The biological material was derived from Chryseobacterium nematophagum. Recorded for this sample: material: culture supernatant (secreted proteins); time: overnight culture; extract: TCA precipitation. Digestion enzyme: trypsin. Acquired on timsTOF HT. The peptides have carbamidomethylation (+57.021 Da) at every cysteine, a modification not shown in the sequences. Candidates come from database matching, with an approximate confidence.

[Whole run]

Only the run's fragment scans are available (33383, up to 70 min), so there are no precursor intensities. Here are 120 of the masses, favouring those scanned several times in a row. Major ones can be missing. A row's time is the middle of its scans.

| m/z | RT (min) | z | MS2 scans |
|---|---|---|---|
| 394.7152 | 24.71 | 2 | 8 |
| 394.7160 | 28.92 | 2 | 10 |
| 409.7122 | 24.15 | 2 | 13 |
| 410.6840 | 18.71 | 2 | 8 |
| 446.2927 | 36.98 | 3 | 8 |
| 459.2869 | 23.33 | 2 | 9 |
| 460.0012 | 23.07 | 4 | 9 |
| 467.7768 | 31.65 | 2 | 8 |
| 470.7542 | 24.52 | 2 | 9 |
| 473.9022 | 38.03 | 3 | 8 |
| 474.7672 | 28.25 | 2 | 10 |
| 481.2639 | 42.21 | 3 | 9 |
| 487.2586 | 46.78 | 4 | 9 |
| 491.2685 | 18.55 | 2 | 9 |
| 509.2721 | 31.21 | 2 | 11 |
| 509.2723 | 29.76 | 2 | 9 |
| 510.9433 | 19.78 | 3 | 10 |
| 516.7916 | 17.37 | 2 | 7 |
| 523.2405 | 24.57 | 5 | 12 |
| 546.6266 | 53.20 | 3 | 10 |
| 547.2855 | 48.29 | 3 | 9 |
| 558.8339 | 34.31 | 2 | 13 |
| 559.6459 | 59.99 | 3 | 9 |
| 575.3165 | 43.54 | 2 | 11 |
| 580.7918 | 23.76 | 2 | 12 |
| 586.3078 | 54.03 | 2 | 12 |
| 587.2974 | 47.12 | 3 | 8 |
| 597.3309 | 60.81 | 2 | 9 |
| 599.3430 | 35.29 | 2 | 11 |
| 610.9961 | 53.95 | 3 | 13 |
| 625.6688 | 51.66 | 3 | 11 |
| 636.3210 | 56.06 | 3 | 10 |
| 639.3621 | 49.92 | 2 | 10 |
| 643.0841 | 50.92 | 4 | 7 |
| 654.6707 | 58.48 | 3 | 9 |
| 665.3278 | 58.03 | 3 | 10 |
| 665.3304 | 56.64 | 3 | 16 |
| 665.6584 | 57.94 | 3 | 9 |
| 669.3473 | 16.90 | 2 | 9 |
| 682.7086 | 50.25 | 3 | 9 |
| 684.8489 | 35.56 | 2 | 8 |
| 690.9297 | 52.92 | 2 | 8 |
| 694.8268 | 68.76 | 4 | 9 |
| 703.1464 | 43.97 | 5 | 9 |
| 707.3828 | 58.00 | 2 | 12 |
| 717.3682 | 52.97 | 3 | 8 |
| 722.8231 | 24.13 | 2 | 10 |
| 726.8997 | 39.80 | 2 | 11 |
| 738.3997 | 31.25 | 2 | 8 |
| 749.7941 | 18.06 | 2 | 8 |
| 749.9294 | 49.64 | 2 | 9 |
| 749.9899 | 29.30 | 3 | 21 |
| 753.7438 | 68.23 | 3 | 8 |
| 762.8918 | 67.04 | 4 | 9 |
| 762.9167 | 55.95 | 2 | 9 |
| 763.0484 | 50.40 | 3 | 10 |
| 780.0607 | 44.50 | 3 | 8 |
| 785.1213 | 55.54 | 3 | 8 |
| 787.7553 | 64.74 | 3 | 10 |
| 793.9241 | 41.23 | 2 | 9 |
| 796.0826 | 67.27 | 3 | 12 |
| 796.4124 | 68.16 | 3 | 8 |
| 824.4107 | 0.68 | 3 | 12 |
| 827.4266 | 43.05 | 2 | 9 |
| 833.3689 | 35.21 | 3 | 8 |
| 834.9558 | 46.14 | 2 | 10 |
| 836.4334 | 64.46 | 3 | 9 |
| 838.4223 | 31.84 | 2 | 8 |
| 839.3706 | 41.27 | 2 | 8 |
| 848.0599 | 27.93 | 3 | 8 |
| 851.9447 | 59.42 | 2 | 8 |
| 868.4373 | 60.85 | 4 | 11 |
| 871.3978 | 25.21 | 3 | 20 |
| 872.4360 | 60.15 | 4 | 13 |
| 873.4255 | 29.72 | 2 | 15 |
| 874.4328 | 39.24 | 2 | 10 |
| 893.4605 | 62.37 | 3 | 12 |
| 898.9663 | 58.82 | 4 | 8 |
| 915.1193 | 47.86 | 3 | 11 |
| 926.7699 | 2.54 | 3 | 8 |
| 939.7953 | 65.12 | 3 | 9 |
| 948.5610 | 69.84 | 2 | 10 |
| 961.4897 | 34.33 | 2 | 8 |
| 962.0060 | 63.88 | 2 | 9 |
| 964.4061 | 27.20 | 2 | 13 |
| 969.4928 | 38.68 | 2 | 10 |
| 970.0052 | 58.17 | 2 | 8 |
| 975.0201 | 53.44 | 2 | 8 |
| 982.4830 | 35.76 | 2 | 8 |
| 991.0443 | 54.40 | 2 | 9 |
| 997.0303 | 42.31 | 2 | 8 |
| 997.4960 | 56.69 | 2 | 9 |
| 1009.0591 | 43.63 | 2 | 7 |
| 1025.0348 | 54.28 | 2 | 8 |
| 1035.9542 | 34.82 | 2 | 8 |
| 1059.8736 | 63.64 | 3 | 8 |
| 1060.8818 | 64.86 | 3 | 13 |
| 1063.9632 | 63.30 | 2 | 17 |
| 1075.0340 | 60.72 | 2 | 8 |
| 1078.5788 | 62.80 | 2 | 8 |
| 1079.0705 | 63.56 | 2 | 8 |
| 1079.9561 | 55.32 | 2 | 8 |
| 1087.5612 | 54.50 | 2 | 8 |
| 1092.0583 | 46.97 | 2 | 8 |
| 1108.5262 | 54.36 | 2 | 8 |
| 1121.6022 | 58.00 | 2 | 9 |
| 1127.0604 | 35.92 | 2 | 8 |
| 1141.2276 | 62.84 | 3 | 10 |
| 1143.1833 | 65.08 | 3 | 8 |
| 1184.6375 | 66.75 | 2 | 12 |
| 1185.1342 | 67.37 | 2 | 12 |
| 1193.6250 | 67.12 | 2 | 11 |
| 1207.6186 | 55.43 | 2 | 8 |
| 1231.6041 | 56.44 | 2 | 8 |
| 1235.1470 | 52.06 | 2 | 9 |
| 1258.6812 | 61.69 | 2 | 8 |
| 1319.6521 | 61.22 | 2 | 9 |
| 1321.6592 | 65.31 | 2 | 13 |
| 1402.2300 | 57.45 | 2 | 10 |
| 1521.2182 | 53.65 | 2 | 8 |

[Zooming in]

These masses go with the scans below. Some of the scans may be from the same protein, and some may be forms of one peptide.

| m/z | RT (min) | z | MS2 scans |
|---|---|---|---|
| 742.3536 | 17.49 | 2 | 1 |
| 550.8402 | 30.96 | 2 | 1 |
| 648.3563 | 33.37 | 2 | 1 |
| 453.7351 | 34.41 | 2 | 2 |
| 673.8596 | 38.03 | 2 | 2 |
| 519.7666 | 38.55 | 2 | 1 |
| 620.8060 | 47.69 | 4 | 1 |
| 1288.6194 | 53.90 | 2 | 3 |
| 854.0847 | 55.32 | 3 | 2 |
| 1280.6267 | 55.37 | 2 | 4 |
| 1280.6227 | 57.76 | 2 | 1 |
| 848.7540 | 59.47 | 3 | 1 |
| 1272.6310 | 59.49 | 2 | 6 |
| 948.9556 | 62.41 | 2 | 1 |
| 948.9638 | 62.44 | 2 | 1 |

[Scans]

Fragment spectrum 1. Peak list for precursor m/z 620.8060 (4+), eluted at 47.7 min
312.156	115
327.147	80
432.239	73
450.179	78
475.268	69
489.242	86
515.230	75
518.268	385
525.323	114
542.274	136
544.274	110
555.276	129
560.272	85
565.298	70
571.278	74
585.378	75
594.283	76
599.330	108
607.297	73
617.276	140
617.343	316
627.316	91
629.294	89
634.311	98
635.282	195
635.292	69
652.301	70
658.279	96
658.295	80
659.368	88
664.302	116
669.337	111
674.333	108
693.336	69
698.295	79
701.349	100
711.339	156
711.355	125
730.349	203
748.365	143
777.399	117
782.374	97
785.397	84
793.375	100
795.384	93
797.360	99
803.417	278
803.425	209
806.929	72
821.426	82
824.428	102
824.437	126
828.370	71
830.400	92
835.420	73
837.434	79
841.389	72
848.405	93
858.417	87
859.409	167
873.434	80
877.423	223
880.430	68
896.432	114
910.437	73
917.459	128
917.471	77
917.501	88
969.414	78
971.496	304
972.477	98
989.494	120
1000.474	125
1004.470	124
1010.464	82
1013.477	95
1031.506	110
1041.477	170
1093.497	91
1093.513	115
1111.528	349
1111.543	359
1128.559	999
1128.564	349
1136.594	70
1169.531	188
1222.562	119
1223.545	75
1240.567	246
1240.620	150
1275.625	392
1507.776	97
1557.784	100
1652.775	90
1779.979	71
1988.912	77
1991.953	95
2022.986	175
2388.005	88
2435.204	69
Best match: DTLQPHTPDSIFPNNWVSFHK, 0.99
Protein: Amidinotransferase (D1632_04125, A0A3M7LEJ5)
Matched peaks: 312.156 b3-H2O; 518.268 y4; 555.276 b5; 560.272 int PDSIF; 594.283 b11-H2O++; 599.330 y5-H2O; 617.343 y5; 674.333 b6-H2O; 782.374 b14++; 785.397 y6-H2O; 793.375 b7; 803.417 y6; 830.400 b15-H2O++; 835.420 y14-H2O++; 917.459 y7; 1013.477 y8-H2O; 1031.506 y8; 1111.528 y9-NH3; 1128.559 y9; 1275.625 y10; 2022.986 y17

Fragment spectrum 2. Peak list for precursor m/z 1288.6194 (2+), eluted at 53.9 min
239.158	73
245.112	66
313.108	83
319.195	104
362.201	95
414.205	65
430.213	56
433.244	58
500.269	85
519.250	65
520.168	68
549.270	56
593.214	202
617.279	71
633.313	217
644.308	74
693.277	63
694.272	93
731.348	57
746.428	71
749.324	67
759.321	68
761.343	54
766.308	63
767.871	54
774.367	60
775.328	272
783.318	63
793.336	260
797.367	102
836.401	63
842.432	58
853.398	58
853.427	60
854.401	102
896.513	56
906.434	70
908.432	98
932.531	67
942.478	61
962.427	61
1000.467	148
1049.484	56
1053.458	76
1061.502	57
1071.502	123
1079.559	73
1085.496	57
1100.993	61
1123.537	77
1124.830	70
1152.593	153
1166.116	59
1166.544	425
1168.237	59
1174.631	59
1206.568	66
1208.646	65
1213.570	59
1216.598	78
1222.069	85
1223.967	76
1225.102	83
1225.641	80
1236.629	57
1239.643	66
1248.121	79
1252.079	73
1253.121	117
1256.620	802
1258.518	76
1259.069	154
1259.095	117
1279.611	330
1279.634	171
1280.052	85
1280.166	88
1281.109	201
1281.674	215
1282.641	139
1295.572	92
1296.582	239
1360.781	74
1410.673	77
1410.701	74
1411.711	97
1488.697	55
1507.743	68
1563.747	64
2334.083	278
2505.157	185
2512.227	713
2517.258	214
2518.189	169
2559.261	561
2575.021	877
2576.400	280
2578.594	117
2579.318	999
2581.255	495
Best match: M[Oxidation]QTTDTVLM[Oxidation]IEPIAFGYNAETAK, 0.99
Protein: Amidinotransferase (D1632_04125, A0A3M7LEJ5)
Matched peaks: 319.195 y3; 593.214 b5; 633.313 y6; 694.272 b6; 775.328 b7-H2O; 793.336 b7; 853.398 y8; 906.434 b8; 1000.467 y9; 1053.458 b9; 1071.502 y10; 1166.544 b10; 1206.568 y22-NH3++; 1279.611 prec-H2O++; 1295.572 b11; 1410.701 y13; 1411.711 y13 isotope; 1488.697 b13-NH3

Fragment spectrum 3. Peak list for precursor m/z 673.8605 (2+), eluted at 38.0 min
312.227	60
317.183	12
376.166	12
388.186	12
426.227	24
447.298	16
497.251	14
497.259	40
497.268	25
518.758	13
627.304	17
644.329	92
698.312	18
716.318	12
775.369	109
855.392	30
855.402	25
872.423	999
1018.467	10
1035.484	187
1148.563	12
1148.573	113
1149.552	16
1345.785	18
Best match: VVLYPMFAHNR, 0.99
Protein: Amidinotransferase (D1632_04125, A0A3M7LEJ5)
Matched peaks: 312.227 b3; 388.186 y6++; 426.227 y3; 497.259 y4; 627.304 y5-NH3; 644.329 y5; 698.312 int PMFAHN; 775.369 y6; 855.392 y7-NH3; 872.423 y7; 1018.467 y8-NH3; 1035.484 y8; 1148.563 y9

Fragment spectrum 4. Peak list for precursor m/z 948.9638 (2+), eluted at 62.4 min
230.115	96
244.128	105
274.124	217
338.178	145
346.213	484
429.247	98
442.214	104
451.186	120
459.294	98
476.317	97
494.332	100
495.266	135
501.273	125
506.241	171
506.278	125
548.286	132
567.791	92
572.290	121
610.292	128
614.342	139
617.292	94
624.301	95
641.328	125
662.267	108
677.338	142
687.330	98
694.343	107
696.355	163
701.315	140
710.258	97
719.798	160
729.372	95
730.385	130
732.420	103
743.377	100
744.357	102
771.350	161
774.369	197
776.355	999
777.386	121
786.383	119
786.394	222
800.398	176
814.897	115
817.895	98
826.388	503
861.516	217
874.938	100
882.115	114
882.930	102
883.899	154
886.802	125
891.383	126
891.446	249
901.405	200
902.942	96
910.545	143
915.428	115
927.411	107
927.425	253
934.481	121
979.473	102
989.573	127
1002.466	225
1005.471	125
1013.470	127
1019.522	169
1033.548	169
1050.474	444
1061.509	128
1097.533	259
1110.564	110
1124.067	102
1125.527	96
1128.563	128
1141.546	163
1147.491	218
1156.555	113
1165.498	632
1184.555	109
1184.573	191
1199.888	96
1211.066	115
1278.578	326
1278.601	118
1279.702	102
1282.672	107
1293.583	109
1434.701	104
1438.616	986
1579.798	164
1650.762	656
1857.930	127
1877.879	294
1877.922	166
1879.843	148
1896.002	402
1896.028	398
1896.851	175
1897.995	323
Best match: FVVICLDCIDNMLER, 0.99
Protein: Amidinotransferase (D1632_04125, A0A3M7LEJ5)
Matched peaks: 346.213 b3; 459.294 b4; 548.286 y4; 719.798 y11++; 732.420 b6; 776.355 y12++; 1050.474 y8; 1147.491 y9-H2O; 1165.498 y9; 1278.578 y10; 1438.616 y11; 1650.762 y13

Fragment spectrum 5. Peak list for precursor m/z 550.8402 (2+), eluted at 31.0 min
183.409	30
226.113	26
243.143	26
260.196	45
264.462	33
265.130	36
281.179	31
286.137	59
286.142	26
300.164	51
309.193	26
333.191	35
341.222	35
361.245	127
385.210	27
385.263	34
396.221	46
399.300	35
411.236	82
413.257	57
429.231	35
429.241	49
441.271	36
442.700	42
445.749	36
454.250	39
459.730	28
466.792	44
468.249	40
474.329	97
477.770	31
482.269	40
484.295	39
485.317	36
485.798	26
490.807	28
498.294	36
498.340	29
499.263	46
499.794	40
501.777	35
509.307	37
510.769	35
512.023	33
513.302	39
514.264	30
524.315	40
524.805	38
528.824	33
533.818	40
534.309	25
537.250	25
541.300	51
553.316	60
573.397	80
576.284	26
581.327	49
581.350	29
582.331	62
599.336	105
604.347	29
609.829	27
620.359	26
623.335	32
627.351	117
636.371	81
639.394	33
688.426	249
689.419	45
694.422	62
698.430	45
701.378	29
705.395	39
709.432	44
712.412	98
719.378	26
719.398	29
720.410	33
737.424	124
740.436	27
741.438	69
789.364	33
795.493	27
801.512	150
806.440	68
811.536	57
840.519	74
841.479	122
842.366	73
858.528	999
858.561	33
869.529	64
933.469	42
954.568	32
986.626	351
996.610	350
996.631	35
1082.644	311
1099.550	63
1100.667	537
Best match: NKGIDVITIK, 0.99
Protein: Amidinotransferase (D1632_04125, A0A3M7LEJ5)
Matched peaks: 243.143 b2; 260.196 y2; 286.142 int GID; 300.164 b3; 361.245 y3; 385.210 int GIDV; 396.221 b4-NH3; 413.257 b4; 441.271 int IDVI; 474.329 y4; 573.397 y5; 627.351 b6; 688.426 y6; 740.436 b7; 801.512 y7; 840.519 y8-H2O; 841.479 b8; 858.528 y8; 954.568 b9; 986.626 y9; 1100.667 prec

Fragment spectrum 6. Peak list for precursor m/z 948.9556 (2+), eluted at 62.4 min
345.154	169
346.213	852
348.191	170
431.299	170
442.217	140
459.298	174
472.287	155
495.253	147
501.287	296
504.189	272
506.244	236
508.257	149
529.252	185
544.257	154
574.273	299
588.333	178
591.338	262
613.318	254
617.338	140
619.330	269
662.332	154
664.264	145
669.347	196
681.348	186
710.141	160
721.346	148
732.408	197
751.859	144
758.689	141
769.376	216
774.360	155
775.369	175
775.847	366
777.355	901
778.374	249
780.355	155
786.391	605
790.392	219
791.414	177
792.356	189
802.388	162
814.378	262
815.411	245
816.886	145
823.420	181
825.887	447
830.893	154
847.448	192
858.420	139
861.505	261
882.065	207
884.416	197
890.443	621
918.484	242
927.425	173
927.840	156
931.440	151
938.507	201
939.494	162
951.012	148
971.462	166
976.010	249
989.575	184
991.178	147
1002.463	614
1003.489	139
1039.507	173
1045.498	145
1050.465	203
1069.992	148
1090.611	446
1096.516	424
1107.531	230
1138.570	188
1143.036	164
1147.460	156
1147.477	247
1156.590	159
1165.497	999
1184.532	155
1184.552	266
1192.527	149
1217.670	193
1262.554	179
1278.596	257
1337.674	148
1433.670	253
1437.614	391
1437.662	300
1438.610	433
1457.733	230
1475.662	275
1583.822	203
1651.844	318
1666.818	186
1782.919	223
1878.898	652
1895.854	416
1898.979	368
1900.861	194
Same precursor as scan 4 and at about the same time. Recurring here: that scan's b3, b4, b6, y8, y9, y10 and y11.
Best match: FVVICLDCIDNMLER, 0.99
Protein: Amidinotransferase (D1632_04125, A0A3M7LEJ5)
Matched peaks: 346.213 b3; 431.299 a4; 459.298 b4; 591.338 a5; 619.330 b5; 662.332 y5; 732.408 b6; 777.355 y6; 816.886 y13-H2O++; 825.887 y13++; 847.448 b7; 890.443 y7; 1050.465 y8; 1147.477 y9-H2O; 1165.497 y9; 1278.596 y10; 1438.610 y11

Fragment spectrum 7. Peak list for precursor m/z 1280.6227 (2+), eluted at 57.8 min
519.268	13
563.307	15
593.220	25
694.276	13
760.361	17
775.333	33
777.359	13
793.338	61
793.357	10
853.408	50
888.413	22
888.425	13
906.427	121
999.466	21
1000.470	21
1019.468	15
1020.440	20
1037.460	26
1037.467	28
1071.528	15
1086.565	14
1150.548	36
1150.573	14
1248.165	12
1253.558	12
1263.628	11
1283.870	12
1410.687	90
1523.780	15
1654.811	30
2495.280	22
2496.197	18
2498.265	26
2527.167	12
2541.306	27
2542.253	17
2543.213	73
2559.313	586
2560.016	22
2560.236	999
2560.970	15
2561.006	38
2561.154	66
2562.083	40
Compared with scan 2, the neutral mass is about 15.99 Da lighter. The peaks in common include that scan's b5, b6, b7, b8, y8, y9 and y13. Moved by the same mass: scan 2's b9 to 1037.467, b10 to 1150.548.
Best match: M[Oxidation]QTTDTVLMIEPIAFGYNAETAK, 0.90
Protein: Amidinotransferase (D1632_04125, A0A3M7LEJ5)
Matched peaks: 519.268 y5; 593.220 b5; 694.276 b6; 775.333 b7-H2O; 793.338 b7; 853.408 y8; 888.413 b8-H2O; 906.427 b8; 1000.470 y9; 1019.468 b9-H2O; 1020.440 b9-NH3; 1037.467 b9; 1071.528 y10; 1150.548 b10; 1263.628 y12-H2O; 1410.687 y13; 1523.780 y14; 1654.811 y15; 2560.236 prec

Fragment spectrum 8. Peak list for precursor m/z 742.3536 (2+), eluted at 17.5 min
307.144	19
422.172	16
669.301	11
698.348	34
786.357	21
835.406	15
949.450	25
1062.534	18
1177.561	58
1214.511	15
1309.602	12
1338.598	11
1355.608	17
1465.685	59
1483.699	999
Best match: LRPESDHNIDCK, 0.99
Protein: Alkylphosphonate utilization protein (D1632_15260, A0A3M7LA69)
Matched peaks: 307.144 y2; 422.172 y3; 669.301 b11++; 698.348 b6; 786.357 y6; 835.406 b7; 949.450 b8; 1062.534 b9; 1177.561 b10; 1214.511 y10; 1483.699 prec

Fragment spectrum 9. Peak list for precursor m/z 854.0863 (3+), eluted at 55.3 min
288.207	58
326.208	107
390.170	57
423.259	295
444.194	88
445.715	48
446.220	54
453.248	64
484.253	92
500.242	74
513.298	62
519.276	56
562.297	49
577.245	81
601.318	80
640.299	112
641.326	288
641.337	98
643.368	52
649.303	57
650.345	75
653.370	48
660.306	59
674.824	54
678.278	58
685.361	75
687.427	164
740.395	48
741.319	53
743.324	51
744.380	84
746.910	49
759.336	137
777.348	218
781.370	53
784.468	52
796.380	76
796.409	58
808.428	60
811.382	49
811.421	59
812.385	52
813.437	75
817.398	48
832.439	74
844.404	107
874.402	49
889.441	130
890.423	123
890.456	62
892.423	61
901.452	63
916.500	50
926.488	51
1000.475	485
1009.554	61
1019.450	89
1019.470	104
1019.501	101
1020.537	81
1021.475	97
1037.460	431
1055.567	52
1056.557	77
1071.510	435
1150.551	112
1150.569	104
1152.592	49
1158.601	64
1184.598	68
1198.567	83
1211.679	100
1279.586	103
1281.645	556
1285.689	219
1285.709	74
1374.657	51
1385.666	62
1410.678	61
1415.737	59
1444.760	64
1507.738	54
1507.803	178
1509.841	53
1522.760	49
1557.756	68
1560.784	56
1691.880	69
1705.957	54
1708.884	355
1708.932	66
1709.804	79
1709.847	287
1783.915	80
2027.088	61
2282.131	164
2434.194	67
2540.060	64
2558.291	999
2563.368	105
Same neutral mass as scan 7, in a different charge state, but 2 min earlier. A modification may sit on another residue here, which would move the fragments between the two sites. Recurring here: scan 7's b9, b10, y5, y9, y10 and y13.
Best match: MQTTDTVLM[Oxidation]IEPIAFGYNAETAK, 0.99
Protein: Amidinotransferase (D1632_04125, A0A3M7LEJ5)
Matched peaks: 390.170 int M[Oxidation]IE; 444.194 b4-H2O; 519.276 y5; 641.326 y12++; 678.278 b6; 759.336 b7-H2O; 777.348 b7; 796.380 y7; 890.423 b8; 1000.475 y9; 1019.450 b9-H2O; 1037.460 b9; 1071.510 y10; 1150.551 b10; 1184.598 y11; 1279.586 b11; 1281.645 y12; 1410.678 y13; 1560.784 b14; 1783.915 y16

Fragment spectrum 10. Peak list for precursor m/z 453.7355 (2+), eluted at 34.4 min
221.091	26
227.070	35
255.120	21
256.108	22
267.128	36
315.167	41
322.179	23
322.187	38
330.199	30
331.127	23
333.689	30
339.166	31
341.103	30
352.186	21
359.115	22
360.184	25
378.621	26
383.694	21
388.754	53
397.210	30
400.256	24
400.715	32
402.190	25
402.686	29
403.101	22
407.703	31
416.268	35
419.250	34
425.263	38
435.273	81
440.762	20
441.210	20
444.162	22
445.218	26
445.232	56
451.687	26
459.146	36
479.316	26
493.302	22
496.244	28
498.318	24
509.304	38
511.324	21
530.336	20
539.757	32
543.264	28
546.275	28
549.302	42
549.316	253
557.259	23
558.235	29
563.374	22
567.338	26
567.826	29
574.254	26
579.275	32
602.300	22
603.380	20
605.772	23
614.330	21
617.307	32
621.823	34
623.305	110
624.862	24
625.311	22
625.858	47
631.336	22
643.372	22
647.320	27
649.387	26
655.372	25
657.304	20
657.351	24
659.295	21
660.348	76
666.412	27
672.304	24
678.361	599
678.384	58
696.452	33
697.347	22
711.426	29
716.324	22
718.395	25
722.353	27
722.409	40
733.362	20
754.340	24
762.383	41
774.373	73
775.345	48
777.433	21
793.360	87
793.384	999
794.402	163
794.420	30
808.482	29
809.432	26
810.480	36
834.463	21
Best match: LDENLFR, 0.85
Protein: Amidinotransferase (D1632_04125, A0A3M7LEJ5)
Matched peaks: 322.187 y2; 435.273 y3; 445.218 prec-NH3++; 549.316 y4; 660.348 y5-H2O; 678.361 y5; 793.384 y6

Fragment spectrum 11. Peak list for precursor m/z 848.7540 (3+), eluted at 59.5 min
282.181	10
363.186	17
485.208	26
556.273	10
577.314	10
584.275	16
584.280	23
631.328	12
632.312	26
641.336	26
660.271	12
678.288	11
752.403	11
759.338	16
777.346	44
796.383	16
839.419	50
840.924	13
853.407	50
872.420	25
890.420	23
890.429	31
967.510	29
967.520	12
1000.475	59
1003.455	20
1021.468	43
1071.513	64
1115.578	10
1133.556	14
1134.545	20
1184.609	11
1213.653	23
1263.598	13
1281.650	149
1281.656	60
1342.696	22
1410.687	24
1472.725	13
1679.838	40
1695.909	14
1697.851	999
Compared with scan 7, this peptide measures about 15.99 Da lighter. Shared peaks include that scan's y8, y9, y10 and y13. Moved by the same mass: scan 7's b6 to 678.288, b7 to 777.346, b8 to 890.429, b9 to 1021.468, b10 to 1134.545.
Best match: MQTTDTVLMIEPIAFGYNAETAK, 0.99
Protein: Amidinotransferase (D1632_04125, A0A3M7LEJ5)
Matched peaks: 282.181 int PIA; 584.280 y11-NH3++; 641.336 y12++; 660.271 b6-H2O; 678.288 b6; 759.338 b7-H2O; 777.346 b7; 796.383 y7; 853.407 y8; 872.420 b8-H2O; 890.429 b8; 1000.475 y9; 1003.455 b9-H2O; 1021.468 b9; 1071.513 y10; 1134.545 b10; 1184.609 y11; 1263.598 b11; 1281.650 y12; 1410.687 y13

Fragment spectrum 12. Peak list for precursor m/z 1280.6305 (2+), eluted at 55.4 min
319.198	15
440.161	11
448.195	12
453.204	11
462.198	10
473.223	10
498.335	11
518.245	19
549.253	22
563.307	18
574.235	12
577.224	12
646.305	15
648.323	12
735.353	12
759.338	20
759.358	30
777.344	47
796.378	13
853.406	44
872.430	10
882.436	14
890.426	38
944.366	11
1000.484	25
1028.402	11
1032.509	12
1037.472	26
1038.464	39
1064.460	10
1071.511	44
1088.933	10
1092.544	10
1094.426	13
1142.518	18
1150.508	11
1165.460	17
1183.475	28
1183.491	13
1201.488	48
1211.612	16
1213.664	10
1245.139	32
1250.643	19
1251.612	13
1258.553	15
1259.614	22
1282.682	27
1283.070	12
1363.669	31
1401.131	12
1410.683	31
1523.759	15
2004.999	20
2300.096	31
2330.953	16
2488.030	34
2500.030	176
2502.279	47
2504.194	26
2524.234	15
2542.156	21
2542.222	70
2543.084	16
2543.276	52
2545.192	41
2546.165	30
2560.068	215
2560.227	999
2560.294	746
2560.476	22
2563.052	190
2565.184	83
Same neutral mass as scan 9, at another charge and at about the same time. The peaks in common include that scan's b7, b8, b9, y7, y9, y10 and y13.
Best match: MQTTDTVLM[Oxidation]IEPIAFGYNAETAK, 0.90
Protein: Amidinotransferase (D1632_04125, A0A3M7LEJ5)
Matched peaks: 319.198 y3; 462.198 b4; 577.224 b5; 759.338 b7-H2O; 777.344 b7; 796.378 y7; 853.406 y8; 872.430 b8-H2O; 890.426 b8; 1000.484 y9; 1037.472 b9; 1071.511 y10; 1410.683 y13; 1523.759 y14; 2560.227 prec

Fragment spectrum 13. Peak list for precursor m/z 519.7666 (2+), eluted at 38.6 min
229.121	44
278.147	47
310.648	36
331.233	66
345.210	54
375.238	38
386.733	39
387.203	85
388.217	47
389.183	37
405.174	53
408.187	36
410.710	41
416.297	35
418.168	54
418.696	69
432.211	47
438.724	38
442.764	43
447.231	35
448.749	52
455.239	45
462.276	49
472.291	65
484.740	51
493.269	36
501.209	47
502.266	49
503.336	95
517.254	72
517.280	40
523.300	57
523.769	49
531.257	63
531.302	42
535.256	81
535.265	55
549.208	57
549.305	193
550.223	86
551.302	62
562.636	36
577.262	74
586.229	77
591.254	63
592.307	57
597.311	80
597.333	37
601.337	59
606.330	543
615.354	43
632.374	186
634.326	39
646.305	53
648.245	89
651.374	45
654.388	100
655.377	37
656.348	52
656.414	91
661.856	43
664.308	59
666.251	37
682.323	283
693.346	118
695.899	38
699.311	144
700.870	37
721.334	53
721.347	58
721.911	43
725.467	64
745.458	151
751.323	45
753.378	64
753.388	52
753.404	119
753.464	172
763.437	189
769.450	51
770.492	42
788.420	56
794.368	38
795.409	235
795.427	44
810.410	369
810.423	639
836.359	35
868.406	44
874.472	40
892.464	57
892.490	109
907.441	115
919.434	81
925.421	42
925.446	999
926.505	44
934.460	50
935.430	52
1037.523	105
Best match: IDGFGSMALK, 0.99
Protein: Alkylphosphonate utilization protein (D1632_15260, A0A3M7LA69)
Matched peaks: 229.121 b2; 331.233 y3; 462.276 y4; 531.302 y5-H2O; 549.305 y5; 577.262 b6; 606.330 y6; 753.404 y7; 810.423 y8; 907.441 y9-H2O; 925.446 y9

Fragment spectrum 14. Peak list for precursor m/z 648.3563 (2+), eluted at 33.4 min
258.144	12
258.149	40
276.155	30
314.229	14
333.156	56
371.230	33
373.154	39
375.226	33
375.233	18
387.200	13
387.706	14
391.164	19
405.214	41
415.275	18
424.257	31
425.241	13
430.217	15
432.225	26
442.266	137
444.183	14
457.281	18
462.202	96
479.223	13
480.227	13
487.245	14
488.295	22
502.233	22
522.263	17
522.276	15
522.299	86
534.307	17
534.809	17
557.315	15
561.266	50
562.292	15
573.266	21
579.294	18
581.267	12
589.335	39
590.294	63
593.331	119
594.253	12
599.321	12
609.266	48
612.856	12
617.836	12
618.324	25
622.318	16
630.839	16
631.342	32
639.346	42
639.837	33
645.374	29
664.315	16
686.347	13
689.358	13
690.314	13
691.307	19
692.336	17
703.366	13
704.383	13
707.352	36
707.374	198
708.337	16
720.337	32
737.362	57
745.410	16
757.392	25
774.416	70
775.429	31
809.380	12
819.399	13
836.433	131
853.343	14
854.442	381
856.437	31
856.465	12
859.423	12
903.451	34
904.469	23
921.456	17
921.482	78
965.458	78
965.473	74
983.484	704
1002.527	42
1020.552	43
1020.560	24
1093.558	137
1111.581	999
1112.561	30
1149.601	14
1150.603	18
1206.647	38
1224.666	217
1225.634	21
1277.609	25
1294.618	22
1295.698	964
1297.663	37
Best match: ALKEFNAFVEK, 0.99
Protein: Amidinotransferase (D1632_04125, A0A3M7LEJ5)
Matched peaks: 258.144 y2-H2O; 276.155 y2; 333.156 int FNA; 371.230 int LKE; 373.154 int EFN-H2O; 375.226 y3; 387.200 int KEF-H2O; 391.164 int EFN; 405.214 int KEF; 424.257 b4-H2O; 425.241 b4-NH3; 432.225 int NAFV; 442.266 b4; 462.202 int EFNA; 480.227 int FNAF; 522.299 y4; 589.335 b5; 593.331 y5; 639.346 prec-H2O++; 639.837 prec-NH3++; 686.347 b6-NH3; 689.358 y6-H2O; 707.374 y6; 757.392 b7-NH3; 774.416 b7; 836.433 y7-H2O; 854.442 y7; 921.482 b8; 965.473 y8-H2O; 983.484 y8; 1020.552 b9; 1111.581 y9; 1149.601 b10; 1150.603 b10 isotope; 1206.647 y10-H2O; 1224.666 y10; 1295.698 prec

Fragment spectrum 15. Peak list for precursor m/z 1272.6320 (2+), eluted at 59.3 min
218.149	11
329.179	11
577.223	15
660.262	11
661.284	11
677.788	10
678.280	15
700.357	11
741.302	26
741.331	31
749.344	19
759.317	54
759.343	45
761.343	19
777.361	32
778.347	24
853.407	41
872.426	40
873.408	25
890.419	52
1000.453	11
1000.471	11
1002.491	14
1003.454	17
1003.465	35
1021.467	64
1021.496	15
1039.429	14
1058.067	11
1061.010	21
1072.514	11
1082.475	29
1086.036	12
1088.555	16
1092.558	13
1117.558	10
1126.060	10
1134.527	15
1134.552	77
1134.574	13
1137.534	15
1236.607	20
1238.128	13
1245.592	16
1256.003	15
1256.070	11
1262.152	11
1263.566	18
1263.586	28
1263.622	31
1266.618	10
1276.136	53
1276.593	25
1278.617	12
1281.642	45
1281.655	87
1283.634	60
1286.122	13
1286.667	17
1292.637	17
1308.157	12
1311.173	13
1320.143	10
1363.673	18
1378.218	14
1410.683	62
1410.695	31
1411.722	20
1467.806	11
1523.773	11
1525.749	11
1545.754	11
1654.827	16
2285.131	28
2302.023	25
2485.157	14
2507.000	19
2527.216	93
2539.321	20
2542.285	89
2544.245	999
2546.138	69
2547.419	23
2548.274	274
Same neutral mass as scan 11, in a different charge state and at about the same time. Shared peaks include that scan's b8, b9, b10, b11, y8, y9, y12 and y13.
Best match: MQTTDTVLMIEPIAFGYNAETAK, 0.99
Protein: Amidinotransferase (D1632_04125, A0A3M7LEJ5)
Matched peaks: 218.149 y2; 577.223 b5; 660.262 b6-H2O; 678.280 b6; 759.343 b7-H2O; 853.407 y8; 872.426 b8-H2O; 873.408 b8-NH3; 890.419 b8; 1000.471 y9; 1003.454 b9-H2O; 1021.467 b9; 1092.558 y20++; 1134.552 b10; 1245.592 b11-H2O; 1263.586 b11; 1263.622 prec-H2O++; 1281.642 y12; 1410.695 y13; 1523.773 y14; 1654.827 y15; 2285.131 y21; 2544.245 prec

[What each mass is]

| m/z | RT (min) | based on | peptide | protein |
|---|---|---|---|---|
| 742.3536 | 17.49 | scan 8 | LRPESDHNIDCK | Alkylphosphonate utilization protein (A0A3M7LA69) |
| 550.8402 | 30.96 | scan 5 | NKGIDVITIK | Amidinotransferase (A0A3M7LEJ5) |
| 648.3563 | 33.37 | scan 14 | ALKEFNAFVEK | Amidinotransferase (A0A3M7LEJ5) |
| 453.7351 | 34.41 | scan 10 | LDENLFR | Amidinotransferase (A0A3M7LEJ5) |
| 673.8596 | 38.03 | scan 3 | VVLYPMFAHNR | Amidinotransferase (A0A3M7LEJ5) |
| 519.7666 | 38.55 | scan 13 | IDGFGSMALK | Alkylphosphonate utilization protein (A0A3M7LA69) |
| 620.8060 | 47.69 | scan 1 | DTLQPHTPDSIFPNNWVSFHK | Amidinotransferase (A0A3M7LEJ5) |
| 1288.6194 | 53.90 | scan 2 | M[Oxidation]QTTDTVLM[Oxidation]IEPIAFGYNAETAK | Amidinotransferase (A0A3M7LEJ5) |
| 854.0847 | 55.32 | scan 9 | MQTTDTVLM[Oxidation]IEPIAFGYNAETAK | Amidinotransferase (A0A3M7LEJ5) |
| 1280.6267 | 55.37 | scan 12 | MQTTDTVLM[Oxidation]IEPIAFGYNAETAK | Amidinotransferase (A0A3M7LEJ5) |
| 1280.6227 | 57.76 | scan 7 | M[Oxidation]QTTDTVLMIEPIAFGYNAETAK | Amidinotransferase (A0A3M7LEJ5) |
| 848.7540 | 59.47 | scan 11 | MQTTDTVLMIEPIAFGYNAETAK | Amidinotransferase (A0A3M7LEJ5) |
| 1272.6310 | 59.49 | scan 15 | MQTTDTVLMIEPIAFGYNAETAK | Amidinotransferase (A0A3M7LEJ5) |
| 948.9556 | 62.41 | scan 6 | FVVICLDCIDNMLER | Amidinotransferase (A0A3M7LEJ5) |
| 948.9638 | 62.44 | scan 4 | FVVICLDCIDNMLER | Amidinotransferase (A0A3M7LEJ5) |

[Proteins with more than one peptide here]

- Scans 1, 2, 3, 4, 5, 6, 7, 9, 10, 11, 12, 14 and 15: 7 peptides of Amidinotransferase (D1632_04125, A0A3M7LEJ5). These scans cover residues 1-23, 40-50, 53-83, 87-97, 155-161 and 200-214 of its 307 residues.
- Scans 8 and 13: 2 peptides of Alkylphosphonate utilization protein (D1632_15260, A0A3M7LA69). These scans cover residues 86-107 of its 114 residues.